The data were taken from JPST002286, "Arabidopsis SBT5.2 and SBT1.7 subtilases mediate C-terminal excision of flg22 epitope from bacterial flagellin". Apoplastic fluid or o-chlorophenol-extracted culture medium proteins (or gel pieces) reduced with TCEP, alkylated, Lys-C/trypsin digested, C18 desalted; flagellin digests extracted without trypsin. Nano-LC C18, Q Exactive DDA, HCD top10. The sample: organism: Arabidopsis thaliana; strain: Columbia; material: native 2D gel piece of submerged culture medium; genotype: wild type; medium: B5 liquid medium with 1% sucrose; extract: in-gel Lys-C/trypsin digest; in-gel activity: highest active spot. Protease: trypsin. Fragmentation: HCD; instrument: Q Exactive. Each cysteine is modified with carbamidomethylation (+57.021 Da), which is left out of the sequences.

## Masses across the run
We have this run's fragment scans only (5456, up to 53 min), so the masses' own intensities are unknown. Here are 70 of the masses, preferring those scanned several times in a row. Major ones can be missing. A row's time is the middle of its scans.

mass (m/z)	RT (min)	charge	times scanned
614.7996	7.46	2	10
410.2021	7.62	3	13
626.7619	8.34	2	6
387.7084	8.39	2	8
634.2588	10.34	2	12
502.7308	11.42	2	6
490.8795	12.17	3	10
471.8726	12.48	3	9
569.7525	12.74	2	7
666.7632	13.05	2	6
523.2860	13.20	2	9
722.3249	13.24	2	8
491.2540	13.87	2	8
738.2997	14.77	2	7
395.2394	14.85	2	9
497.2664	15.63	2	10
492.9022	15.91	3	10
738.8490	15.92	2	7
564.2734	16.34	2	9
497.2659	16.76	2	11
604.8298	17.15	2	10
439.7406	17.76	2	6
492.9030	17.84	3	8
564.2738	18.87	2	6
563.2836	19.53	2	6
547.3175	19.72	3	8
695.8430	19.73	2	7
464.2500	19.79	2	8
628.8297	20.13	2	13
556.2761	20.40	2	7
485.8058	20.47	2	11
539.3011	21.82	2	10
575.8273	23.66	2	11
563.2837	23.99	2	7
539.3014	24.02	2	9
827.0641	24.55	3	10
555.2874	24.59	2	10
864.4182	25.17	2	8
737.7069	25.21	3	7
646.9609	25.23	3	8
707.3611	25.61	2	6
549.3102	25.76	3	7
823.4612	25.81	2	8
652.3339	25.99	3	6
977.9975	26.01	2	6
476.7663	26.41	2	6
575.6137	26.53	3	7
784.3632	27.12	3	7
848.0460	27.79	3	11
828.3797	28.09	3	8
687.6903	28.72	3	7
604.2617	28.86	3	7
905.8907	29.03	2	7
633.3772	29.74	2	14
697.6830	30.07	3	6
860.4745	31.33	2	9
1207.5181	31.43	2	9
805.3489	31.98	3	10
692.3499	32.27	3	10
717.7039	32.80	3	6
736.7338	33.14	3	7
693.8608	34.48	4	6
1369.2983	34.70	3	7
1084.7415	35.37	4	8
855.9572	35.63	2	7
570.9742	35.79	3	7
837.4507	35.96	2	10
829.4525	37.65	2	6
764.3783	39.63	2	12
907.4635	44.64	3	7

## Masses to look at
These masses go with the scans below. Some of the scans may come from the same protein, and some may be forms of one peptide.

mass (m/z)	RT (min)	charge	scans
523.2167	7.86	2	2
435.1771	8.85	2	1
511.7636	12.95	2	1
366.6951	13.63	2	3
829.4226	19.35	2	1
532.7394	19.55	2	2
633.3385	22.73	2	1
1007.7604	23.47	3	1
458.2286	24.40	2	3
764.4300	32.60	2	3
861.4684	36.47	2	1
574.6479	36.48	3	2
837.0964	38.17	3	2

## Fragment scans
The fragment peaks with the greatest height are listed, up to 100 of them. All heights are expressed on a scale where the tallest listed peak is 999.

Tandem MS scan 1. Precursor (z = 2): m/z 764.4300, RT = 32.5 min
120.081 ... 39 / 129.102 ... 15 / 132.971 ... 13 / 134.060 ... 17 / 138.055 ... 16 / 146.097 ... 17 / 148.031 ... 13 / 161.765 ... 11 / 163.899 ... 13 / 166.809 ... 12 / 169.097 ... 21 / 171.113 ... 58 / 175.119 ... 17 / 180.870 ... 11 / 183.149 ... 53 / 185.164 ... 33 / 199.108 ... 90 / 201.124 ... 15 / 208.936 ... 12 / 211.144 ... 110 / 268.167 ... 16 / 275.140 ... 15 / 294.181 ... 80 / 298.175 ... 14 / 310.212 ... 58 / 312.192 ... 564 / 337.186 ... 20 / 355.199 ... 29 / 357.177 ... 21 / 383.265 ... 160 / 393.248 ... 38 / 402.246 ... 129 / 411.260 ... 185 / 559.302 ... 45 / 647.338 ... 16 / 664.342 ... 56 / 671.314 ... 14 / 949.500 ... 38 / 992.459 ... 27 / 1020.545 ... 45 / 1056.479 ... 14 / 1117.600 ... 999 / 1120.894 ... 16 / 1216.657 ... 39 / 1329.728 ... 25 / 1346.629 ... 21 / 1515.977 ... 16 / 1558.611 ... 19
Proposed sequence: TPLVPASVVFDLGGR, 99%
Protein: hypothetical protein (AT9943_LOCUS200, A0A7G2DS41, Arabidopsis thaliana)
Peak assignments: 120.081 Imm-F | 169.097 internal-PA | 171.113 a2 | 175.119 y1 | 183.149 internal-PL-CO | 199.108 b2 | 211.144 internal-PL | 268.167 internal-VPA | 294.181 b3-H2O | 310.212 internal-PLV | 312.192 b3 | 355.199 internal-VPAS | 383.265 a4 | 393.248 b4-H2O | 402.246 y4 | 411.260 b4 | 559.302 y11^2+ | 664.342 y6 | 949.500 y9 | 1020.545 y10 | 1117.600 y11 | 1216.657 y12

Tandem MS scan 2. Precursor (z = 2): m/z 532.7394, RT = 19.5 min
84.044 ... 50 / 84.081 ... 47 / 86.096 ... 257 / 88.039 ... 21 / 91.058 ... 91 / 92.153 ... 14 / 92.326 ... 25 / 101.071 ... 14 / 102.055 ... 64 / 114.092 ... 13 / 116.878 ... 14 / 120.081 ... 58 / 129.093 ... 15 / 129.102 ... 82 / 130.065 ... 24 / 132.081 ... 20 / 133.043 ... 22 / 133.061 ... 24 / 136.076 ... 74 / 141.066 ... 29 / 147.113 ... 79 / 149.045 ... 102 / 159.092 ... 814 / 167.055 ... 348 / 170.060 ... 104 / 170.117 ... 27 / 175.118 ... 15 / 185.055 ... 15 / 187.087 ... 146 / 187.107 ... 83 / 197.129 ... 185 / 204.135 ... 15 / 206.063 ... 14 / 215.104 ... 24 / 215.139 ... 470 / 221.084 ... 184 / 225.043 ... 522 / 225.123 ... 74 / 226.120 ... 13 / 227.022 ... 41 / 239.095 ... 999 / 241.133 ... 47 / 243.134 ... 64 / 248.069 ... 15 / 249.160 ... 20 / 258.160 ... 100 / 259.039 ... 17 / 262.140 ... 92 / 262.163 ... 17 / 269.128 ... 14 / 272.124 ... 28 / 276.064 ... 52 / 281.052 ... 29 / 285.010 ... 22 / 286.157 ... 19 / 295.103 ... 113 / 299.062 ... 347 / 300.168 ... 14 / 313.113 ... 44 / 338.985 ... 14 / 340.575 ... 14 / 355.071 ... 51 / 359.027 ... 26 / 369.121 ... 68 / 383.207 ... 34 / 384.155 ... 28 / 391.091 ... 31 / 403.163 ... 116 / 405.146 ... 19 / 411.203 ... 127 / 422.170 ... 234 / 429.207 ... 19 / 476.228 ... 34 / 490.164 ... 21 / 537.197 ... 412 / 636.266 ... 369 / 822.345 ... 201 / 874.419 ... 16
Proposed sequence: ELWVDCDK, 99%
Protein: hypothetical protein (AT9943_LOCUS200, A0A7G2DS41, Arabidopsis thaliana)
Peak assignments: 84.044 Imm-E-H2O | 84.081 Imm-K-NH3 | 86.096 Imm-L/I | 88.039 Imm-D | 102.055 a1 | 129.102 y1-H2O | 133.043 Imm-C(cam) | 147.113 y1 | 159.092 Imm-W | 187.107 internal-VD-CO | 215.104 internal-VD | 215.139 a2 | 225.123 b2-H2O | 243.134 b2 | 248.069 internal-DC-CO | 258.160 internal-WV-CO | 262.140 y2 | 276.064 internal-DC | 286.157 internal-WV | 300.168 internal-LW | 391.091 internal-DCD | 403.163 y6-NH3^2+ | 405.146 y3-NH3 | 411.203 b3-H2O | 422.170 y3 | 490.164 internal-VDCD | 537.197 y4 | 636.266 y5 | 822.345 y6

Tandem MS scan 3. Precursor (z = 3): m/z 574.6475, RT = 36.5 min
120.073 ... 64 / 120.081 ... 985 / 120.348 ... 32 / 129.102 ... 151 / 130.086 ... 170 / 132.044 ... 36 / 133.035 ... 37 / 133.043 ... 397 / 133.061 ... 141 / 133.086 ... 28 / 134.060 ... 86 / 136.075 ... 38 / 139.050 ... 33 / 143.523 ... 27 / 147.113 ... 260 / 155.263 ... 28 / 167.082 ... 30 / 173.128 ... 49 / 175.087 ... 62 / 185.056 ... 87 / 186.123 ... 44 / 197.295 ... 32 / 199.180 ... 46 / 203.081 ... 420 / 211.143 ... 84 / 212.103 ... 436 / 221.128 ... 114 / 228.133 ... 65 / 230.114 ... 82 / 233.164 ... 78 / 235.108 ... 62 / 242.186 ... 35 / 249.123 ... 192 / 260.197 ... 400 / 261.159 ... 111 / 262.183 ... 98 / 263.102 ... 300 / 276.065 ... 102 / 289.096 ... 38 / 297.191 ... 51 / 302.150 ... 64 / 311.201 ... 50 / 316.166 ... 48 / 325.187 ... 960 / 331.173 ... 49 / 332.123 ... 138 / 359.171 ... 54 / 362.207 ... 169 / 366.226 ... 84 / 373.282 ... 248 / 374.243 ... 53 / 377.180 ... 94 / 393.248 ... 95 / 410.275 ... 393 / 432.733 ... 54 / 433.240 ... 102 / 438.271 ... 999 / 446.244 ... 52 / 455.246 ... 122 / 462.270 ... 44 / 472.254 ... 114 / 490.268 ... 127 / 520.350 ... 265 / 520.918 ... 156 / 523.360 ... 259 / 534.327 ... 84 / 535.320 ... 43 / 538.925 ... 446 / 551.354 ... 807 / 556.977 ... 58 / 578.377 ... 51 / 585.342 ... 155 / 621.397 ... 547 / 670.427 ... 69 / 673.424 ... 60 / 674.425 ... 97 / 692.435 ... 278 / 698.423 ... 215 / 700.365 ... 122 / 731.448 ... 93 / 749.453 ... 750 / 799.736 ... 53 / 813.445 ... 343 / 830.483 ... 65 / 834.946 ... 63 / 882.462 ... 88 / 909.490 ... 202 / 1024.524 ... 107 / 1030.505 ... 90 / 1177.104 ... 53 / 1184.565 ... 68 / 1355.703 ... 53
Proposed sequence: IPNLIFDCGATFLLK, 99%
Protein: hypothetical protein (AT9943_LOCUS200, A0A7G2DS41, Arabidopsis thaliana)
Peak assignments: 120.081 Imm-F | 129.102 y1-H2O | 130.086 y1-NH3 | 133.043 Imm-C(cam) | 147.113 y1 | 211.143 b2 | 212.103 internal-PN | 221.128 internal-TF-CO | 228.133 internal-NL | 230.114 internal-GAT | 233.164 internal-IF-CO | 235.108 internal-FD-CO | 242.186 y2-H2O | 249.123 internal-TF | 260.197 y2 | 261.159 internal-IF | 263.102 internal-FD | 276.065 internal-DC | 289.096 internal-CGA | 297.191 a3 | 311.201 y5^2+ | 325.187 b3 | 362.207 internal-TFL | 366.226 y7-H2O^2+ | 373.282 y3 | 374.243 internal-LIF | 377.180 internal-GATF | 410.275 a4 | 438.271 b4 | 446.244 y8-H2O^2+ | 455.246 y8^2+ | 520.350 y4 | 523.360 a5 | 534.327 b5-NH3 | 551.354 b5 | 585.342 internal-PNLIF | 621.397 y5 | 670.427 a6 | 674.425 y6-H2O | 692.435 y6 | 698.423 b6 | 700.365 internal-PNLIFD | 731.448 y7-H2O | 749.453 y7 | 813.445 b7 | 909.490 y8 | 1024.524 y9 | 1030.505 b9 | 1184.565 b11-H2O

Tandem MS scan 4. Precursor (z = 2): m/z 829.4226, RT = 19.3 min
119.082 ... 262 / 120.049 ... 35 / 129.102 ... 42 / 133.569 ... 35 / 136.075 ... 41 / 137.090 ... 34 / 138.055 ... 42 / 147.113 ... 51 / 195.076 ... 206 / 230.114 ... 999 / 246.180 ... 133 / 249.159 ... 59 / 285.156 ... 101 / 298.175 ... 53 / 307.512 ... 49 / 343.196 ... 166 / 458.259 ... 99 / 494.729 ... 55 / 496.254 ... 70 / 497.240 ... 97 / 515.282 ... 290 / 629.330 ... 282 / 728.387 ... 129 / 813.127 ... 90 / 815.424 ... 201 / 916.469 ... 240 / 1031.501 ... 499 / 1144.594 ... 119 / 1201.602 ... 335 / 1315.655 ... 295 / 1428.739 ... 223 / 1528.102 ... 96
Proposed sequence: TQLNGLDTSVNGPDVK, 99%
Protein: Acid beta-fructofuranosidase 3, vacuolar (BFRUCT3, Q43348, Arabidopsis thaliana)
Peak assignments: 129.102 y1-H2O | 147.113 y1 | 230.114 b2 | 246.180 y2 | 285.156 internal-LNG | 343.196 b3 | 458.259 y4 | 496.254 b5-H2O | 497.240 b5-NH3 | 515.282 y5 | 629.330 y6 | 728.387 y7 | 815.424 y8 | 916.469 y9 | 1031.501 y10 | 1144.594 y11 | 1201.602 y12 | 1315.655 y13 | 1428.739 y14

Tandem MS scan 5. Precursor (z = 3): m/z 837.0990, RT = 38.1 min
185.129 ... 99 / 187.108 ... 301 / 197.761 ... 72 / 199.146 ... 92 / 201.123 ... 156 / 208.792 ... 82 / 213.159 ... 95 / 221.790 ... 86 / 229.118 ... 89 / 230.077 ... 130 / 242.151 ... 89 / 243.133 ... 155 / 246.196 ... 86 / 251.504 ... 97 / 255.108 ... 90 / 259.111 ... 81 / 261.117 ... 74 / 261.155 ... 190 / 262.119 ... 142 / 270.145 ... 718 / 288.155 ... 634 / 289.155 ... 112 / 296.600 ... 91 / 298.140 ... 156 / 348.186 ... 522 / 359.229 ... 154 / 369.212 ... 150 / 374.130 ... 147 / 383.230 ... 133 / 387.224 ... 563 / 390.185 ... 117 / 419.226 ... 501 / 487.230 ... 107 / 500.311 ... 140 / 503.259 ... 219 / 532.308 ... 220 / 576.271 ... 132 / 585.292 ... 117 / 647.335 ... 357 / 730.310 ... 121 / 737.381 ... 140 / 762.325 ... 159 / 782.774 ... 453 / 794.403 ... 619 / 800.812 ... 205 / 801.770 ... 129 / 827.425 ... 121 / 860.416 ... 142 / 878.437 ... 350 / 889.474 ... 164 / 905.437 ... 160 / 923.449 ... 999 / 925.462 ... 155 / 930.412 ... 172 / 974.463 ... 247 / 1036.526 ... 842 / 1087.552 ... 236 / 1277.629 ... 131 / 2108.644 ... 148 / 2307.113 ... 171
Proposed sequence: TSVVIGGFQLEDNLIEFDLASNK, 99%
Protein: hypothetical protein (AT9943_LOCUS200, A0A7G2DS41, Arabidopsis thaliana)
Peak assignments: 185.129 internal-LA | 187.108 internal-SV | 199.146 internal-VV | 201.123 internal-DL-CO | 213.159 internal-VI | 229.118 internal-DL | 230.077 internal-DN | 242.151 internal-QL | 243.133 internal-LE | 261.155 y2 | 262.119 internal-GGF | 270.145 b3-H2O | 288.155 b3 | 348.186 y3 | 359.229 a4 | 369.212 b4-H2O | 387.224 b4 | 419.226 y4 | 500.311 b5 | 532.308 y5 | 647.335 y6 | 794.403 y7 | 889.474 b9 | 905.437 y8-H2O | 923.449 y8 | 1036.526 y9

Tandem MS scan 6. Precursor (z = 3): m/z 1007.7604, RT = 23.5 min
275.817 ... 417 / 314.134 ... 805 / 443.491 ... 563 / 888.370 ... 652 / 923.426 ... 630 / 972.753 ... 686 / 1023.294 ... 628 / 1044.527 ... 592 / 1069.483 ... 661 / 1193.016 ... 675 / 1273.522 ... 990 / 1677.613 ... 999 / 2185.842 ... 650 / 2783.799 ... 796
Proposed sequence: SPEYCCSGAYATPSSCRPSVYSEMFK, 60%; something unlisted, 40%
Protein: Thaumatin-like protein (At4g38660, A0A654FWQ7, Arabidopsis thaliana), if the peptide is right
Peak assignments: 314.134 b3 | 1069.483 y19^2+ | 1193.016 y21^2+

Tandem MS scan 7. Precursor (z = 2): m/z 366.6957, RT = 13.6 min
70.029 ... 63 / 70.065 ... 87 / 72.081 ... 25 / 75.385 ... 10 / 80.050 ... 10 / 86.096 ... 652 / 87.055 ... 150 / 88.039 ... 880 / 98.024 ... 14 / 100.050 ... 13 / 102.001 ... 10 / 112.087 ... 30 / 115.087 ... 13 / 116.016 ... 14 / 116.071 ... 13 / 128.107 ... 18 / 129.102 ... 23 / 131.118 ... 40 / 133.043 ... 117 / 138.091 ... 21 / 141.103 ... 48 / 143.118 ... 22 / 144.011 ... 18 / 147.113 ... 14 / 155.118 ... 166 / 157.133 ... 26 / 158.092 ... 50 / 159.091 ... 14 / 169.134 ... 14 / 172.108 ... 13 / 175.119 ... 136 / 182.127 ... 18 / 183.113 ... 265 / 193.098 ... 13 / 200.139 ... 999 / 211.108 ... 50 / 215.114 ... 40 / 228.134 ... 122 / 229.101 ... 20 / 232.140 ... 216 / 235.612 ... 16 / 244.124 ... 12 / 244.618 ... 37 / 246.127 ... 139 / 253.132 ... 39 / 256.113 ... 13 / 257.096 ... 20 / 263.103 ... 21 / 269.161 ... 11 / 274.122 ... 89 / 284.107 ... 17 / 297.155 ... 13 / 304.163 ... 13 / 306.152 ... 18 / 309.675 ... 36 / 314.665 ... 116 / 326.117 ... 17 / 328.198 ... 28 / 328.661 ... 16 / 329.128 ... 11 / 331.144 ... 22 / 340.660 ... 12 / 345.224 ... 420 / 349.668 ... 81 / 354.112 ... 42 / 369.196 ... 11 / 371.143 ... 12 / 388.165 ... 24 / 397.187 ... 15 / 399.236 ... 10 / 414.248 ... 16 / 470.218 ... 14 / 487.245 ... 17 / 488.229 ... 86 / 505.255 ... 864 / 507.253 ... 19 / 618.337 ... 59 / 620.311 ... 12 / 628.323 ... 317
Proposed sequence: no confident match

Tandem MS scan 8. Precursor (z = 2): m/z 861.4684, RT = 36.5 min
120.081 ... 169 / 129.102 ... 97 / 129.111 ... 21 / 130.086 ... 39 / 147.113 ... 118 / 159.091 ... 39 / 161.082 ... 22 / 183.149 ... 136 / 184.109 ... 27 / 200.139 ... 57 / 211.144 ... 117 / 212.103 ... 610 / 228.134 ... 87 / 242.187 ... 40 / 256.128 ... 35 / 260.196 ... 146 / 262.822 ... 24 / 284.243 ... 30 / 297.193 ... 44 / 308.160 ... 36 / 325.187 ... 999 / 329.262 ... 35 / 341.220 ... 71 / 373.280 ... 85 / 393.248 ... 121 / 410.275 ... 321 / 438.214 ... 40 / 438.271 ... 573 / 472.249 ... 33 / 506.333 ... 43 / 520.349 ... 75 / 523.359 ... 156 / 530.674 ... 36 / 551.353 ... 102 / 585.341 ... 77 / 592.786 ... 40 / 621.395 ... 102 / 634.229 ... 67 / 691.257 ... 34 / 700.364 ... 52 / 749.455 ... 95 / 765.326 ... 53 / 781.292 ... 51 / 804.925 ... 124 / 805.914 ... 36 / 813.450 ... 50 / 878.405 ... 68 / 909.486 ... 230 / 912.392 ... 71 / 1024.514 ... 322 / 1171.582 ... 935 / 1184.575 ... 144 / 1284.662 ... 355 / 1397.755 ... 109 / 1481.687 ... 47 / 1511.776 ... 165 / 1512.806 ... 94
Same neutral mass as scan 3, at another charge and at about the same time. The peaks in common include that scan's y1, y2, y3, y4, y5, y7, y8 and y9.
Proposed sequence: IPNLIFDCGATFLLK, 99%
Protein: hypothetical protein (AT9943_LOCUS200, A0A7G2DS41, Arabidopsis thaliana)
Peak assignments: 120.081 Imm-F | 129.102 y1-H2O | 130.086 y1-NH3 | 147.113 y1 | 183.149 a2 | 184.109 internal-PN-CO | 200.139 internal-NL-CO | 211.144 b2 | 212.103 internal-PN | 228.134 internal-NL | 242.187 y2-H2O | 260.196 y2 | 297.193 a3 | 308.160 b3-NH3 | 325.187 b3 | 341.220 internal-NLI | 373.280 y3 | 410.275 a4 | 438.271 b4 | 520.349 y4 | 523.359 a5 | 551.353 b5 | 585.341 internal-PNLIF | 621.395 y5 | 700.364 internal-PNLIFD | 749.455 y7 | 804.925 y14^2+ | 813.450 b7 | 909.486 y8 | 1024.514 y9 | 1171.582 y10 | 1184.575 b11-H2O | 1284.662 y11 | 1397.755 y12

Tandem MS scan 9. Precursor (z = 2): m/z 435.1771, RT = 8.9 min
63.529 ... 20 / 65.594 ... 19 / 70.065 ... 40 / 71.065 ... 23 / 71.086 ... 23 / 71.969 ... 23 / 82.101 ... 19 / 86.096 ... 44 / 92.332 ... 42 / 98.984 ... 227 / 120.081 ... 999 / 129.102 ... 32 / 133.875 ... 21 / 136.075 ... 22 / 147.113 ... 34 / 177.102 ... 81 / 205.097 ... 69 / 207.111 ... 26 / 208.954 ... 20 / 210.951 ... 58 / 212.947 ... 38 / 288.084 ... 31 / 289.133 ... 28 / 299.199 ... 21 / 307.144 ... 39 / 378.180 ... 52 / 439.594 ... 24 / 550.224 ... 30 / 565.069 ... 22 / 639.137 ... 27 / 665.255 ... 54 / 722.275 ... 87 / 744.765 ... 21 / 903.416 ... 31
Proposed sequence: FGDGDACK, 99%
Protein: Thaumatin-like protein (At4g38660, A0A654FWQ7, Arabidopsis thaliana)
Peak assignments: 120.081 Imm-F | 129.102 y1-H2O | 147.113 y1 | 177.102 a2 | 205.097 b2 | 288.084 internal-DGD | 289.133 y2-H2O | 307.144 y2 | 378.180 y3 | 550.224 y5 | 665.255 y6 | 722.275 y7

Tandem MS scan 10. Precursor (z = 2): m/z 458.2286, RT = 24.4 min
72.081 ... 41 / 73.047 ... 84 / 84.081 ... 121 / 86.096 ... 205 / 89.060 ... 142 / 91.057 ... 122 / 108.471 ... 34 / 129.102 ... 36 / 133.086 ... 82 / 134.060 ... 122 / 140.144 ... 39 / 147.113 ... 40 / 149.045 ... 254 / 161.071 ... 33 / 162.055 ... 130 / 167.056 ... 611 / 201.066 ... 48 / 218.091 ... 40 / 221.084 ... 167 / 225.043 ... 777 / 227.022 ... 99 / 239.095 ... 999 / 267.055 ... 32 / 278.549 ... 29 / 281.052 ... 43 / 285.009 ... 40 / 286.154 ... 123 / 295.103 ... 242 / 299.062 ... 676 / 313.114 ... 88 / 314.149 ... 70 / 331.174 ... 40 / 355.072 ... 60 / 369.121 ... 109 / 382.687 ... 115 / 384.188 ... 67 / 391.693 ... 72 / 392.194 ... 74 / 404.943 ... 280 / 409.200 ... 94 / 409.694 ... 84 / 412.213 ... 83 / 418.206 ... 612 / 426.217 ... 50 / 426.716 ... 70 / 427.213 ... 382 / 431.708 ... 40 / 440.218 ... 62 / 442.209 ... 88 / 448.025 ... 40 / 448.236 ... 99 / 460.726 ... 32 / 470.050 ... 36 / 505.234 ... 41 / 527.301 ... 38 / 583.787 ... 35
Proposed sequence: SSRSSTYK, 25%; something unlisted, 75%
Protein: Aspartic proteinase A2 (APA2, Q8VYL3, Arabidopsis thaliana), if the peptide is right
Peak assignments: 84.081 Imm-K-NH3 | 129.102 y1-H2O | 147.113 y1 | 314.149 b3-NH3 | 331.174 b3 | 418.206 b4 | 505.234 b5

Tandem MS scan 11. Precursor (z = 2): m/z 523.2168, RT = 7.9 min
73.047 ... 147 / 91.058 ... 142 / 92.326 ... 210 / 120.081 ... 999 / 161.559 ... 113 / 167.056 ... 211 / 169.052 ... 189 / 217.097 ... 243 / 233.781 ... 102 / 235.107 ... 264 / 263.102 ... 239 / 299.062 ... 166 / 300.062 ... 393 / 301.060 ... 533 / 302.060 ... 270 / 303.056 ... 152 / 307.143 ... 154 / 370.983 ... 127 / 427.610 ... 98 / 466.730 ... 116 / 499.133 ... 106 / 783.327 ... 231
Proposed sequence: FDSSGSGTCK, 60%; something unlisted, 40%
Protein: Thaumatin-like protein (At4g38660, A0A654FWQ7, Arabidopsis thaliana), if the peptide is right
Peak assignments: 120.081 Imm-F | 235.107 a2 | 263.102 b2 | 307.143 y2 | 783.327 y8

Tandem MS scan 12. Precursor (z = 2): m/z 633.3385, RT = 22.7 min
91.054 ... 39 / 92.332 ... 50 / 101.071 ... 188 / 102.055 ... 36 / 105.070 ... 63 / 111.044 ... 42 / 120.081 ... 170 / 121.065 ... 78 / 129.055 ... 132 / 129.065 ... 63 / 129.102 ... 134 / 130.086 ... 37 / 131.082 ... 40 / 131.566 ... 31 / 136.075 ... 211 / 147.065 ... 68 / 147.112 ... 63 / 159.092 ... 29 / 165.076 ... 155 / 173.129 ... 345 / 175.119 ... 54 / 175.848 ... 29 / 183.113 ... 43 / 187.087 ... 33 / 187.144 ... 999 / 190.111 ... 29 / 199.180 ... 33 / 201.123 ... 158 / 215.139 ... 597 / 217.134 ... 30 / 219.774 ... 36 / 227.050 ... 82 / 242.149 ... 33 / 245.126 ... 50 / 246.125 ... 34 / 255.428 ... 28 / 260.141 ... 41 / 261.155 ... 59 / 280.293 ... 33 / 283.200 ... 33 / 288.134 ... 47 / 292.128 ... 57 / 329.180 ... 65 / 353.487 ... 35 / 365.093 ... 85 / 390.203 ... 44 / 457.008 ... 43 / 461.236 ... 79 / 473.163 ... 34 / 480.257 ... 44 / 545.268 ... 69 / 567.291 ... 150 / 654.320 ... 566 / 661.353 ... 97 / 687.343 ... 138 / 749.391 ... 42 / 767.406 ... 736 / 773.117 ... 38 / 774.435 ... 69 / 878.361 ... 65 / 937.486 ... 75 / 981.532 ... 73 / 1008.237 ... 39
Proposed sequence: SLQYLSLAENK, 99%
Protein: Protein BRASSINOSTEROID INSENSITIVE 1 (BRI1, O22476, Arabidopsis thaliana)
Peak assignments: 101.071 Imm-Q | 102.055 Imm-E | 129.102 y1-H2O | 130.086 y1-NH3 | 136.075 Imm-Y | 147.112 y1 | 173.129 a2 | 183.113 b2-H2O | 201.123 b2 | 261.155 y2 | 329.180 b3 | 390.203 y3 | 461.236 y4 | 661.353 y6 | 774.435 y7 | 937.486 y8

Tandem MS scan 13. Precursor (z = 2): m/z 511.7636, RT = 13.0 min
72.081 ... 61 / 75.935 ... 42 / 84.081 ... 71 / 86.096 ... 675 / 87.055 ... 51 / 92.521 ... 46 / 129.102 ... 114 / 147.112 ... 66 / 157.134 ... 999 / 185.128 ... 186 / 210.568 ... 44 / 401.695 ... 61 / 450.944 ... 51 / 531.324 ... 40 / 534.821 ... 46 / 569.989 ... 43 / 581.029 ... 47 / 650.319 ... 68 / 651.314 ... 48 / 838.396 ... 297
Proposed sequence: AISTCTELK, 60%; something unlisted, 40%
Protein: Protein BRASSINOSTEROID INSENSITIVE 1 (BRI1, O22476, Arabidopsis thaliana), if the peptide is right
Peak assignments: 84.081 Imm-K-NH3 | 86.096 Imm-L/I | 129.102 y1-H2O | 147.112 y1 | 157.134 a2 | 185.128 b2 | 650.319 y5 | 838.396 y7

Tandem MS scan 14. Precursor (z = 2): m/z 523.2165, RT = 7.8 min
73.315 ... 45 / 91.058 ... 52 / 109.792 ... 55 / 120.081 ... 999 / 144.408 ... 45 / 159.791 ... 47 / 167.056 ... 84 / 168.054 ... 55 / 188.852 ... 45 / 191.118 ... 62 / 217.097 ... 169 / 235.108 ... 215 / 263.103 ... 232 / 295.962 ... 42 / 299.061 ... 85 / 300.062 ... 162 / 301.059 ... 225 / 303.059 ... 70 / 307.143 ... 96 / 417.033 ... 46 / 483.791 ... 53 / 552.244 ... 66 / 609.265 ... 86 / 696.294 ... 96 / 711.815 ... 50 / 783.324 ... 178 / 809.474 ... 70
Proposed sequence: FDSSGSGTCK, 99%
Protein: Thaumatin-like protein (At4g38660, A0A654FWQ7, Arabidopsis thaliana)
Peak assignments: 120.081 Imm-F | 235.108 a2 | 263.103 b2 | 307.143 y2 | 552.244 y5 | 609.265 y6 | 696.294 y7 | 783.324 y8

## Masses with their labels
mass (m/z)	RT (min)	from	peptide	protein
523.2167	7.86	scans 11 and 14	FDSSGSGTCK	Thaumatin-like protein (A0A654FWQ7)
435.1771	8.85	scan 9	FGDGDACK	Thaumatin-like protein (A0A654FWQ7)
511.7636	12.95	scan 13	AISTCTELK (uncertain)	BRI1, if the peptide is right
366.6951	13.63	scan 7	unlabelled	-
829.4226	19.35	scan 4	TQLNGLDTSVNGPDVK	BFRUCT3
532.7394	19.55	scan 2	ELWVDCDK	hypothetical protein (A0A7G2DS41)
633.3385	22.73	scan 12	SLQYLSLAENK	BRI1
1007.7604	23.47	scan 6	SPEYCCSGAYATPSSCRPSVYSEMFK (uncertain)	Thaumatin-like protein (A0A654FWQ7), if the peptide is right
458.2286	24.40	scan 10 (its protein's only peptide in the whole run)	SSRSSTYK (only a guess)	APA2, if the peptide is right (rests on one peptide)
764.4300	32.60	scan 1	TPLVPASVVFDLGGR	hypothetical protein (A0A7G2DS41)
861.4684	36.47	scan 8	IPNLIFDCGATFLLK	hypothetical protein (A0A7G2DS41)
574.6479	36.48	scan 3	IPNLIFDCGATFLLK	hypothetical protein (A0A7G2DS41)
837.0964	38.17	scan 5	TSVVIGGFQLEDNLIEFDLASNK	hypothetical protein (A0A7G2DS41)

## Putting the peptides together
- Scans 1, 2, 3, 5 and 8: 4 peptides of hypothetical protein (AT9943_LOCUS200, A0A7G2DS41, Arabidopsis thaliana). These scans cover residues 52-74, 153-167 and 388-410 of its 433 residues.
- Scans 9 and 14: 2 peptides of Thaumatin-like protein (At4g38660, A0A654FWQ7, Arabidopsis thaliana). These scans cover residues 88-97 and 174-181 of its 345 residues. Scans 6 and 11 may belong here too.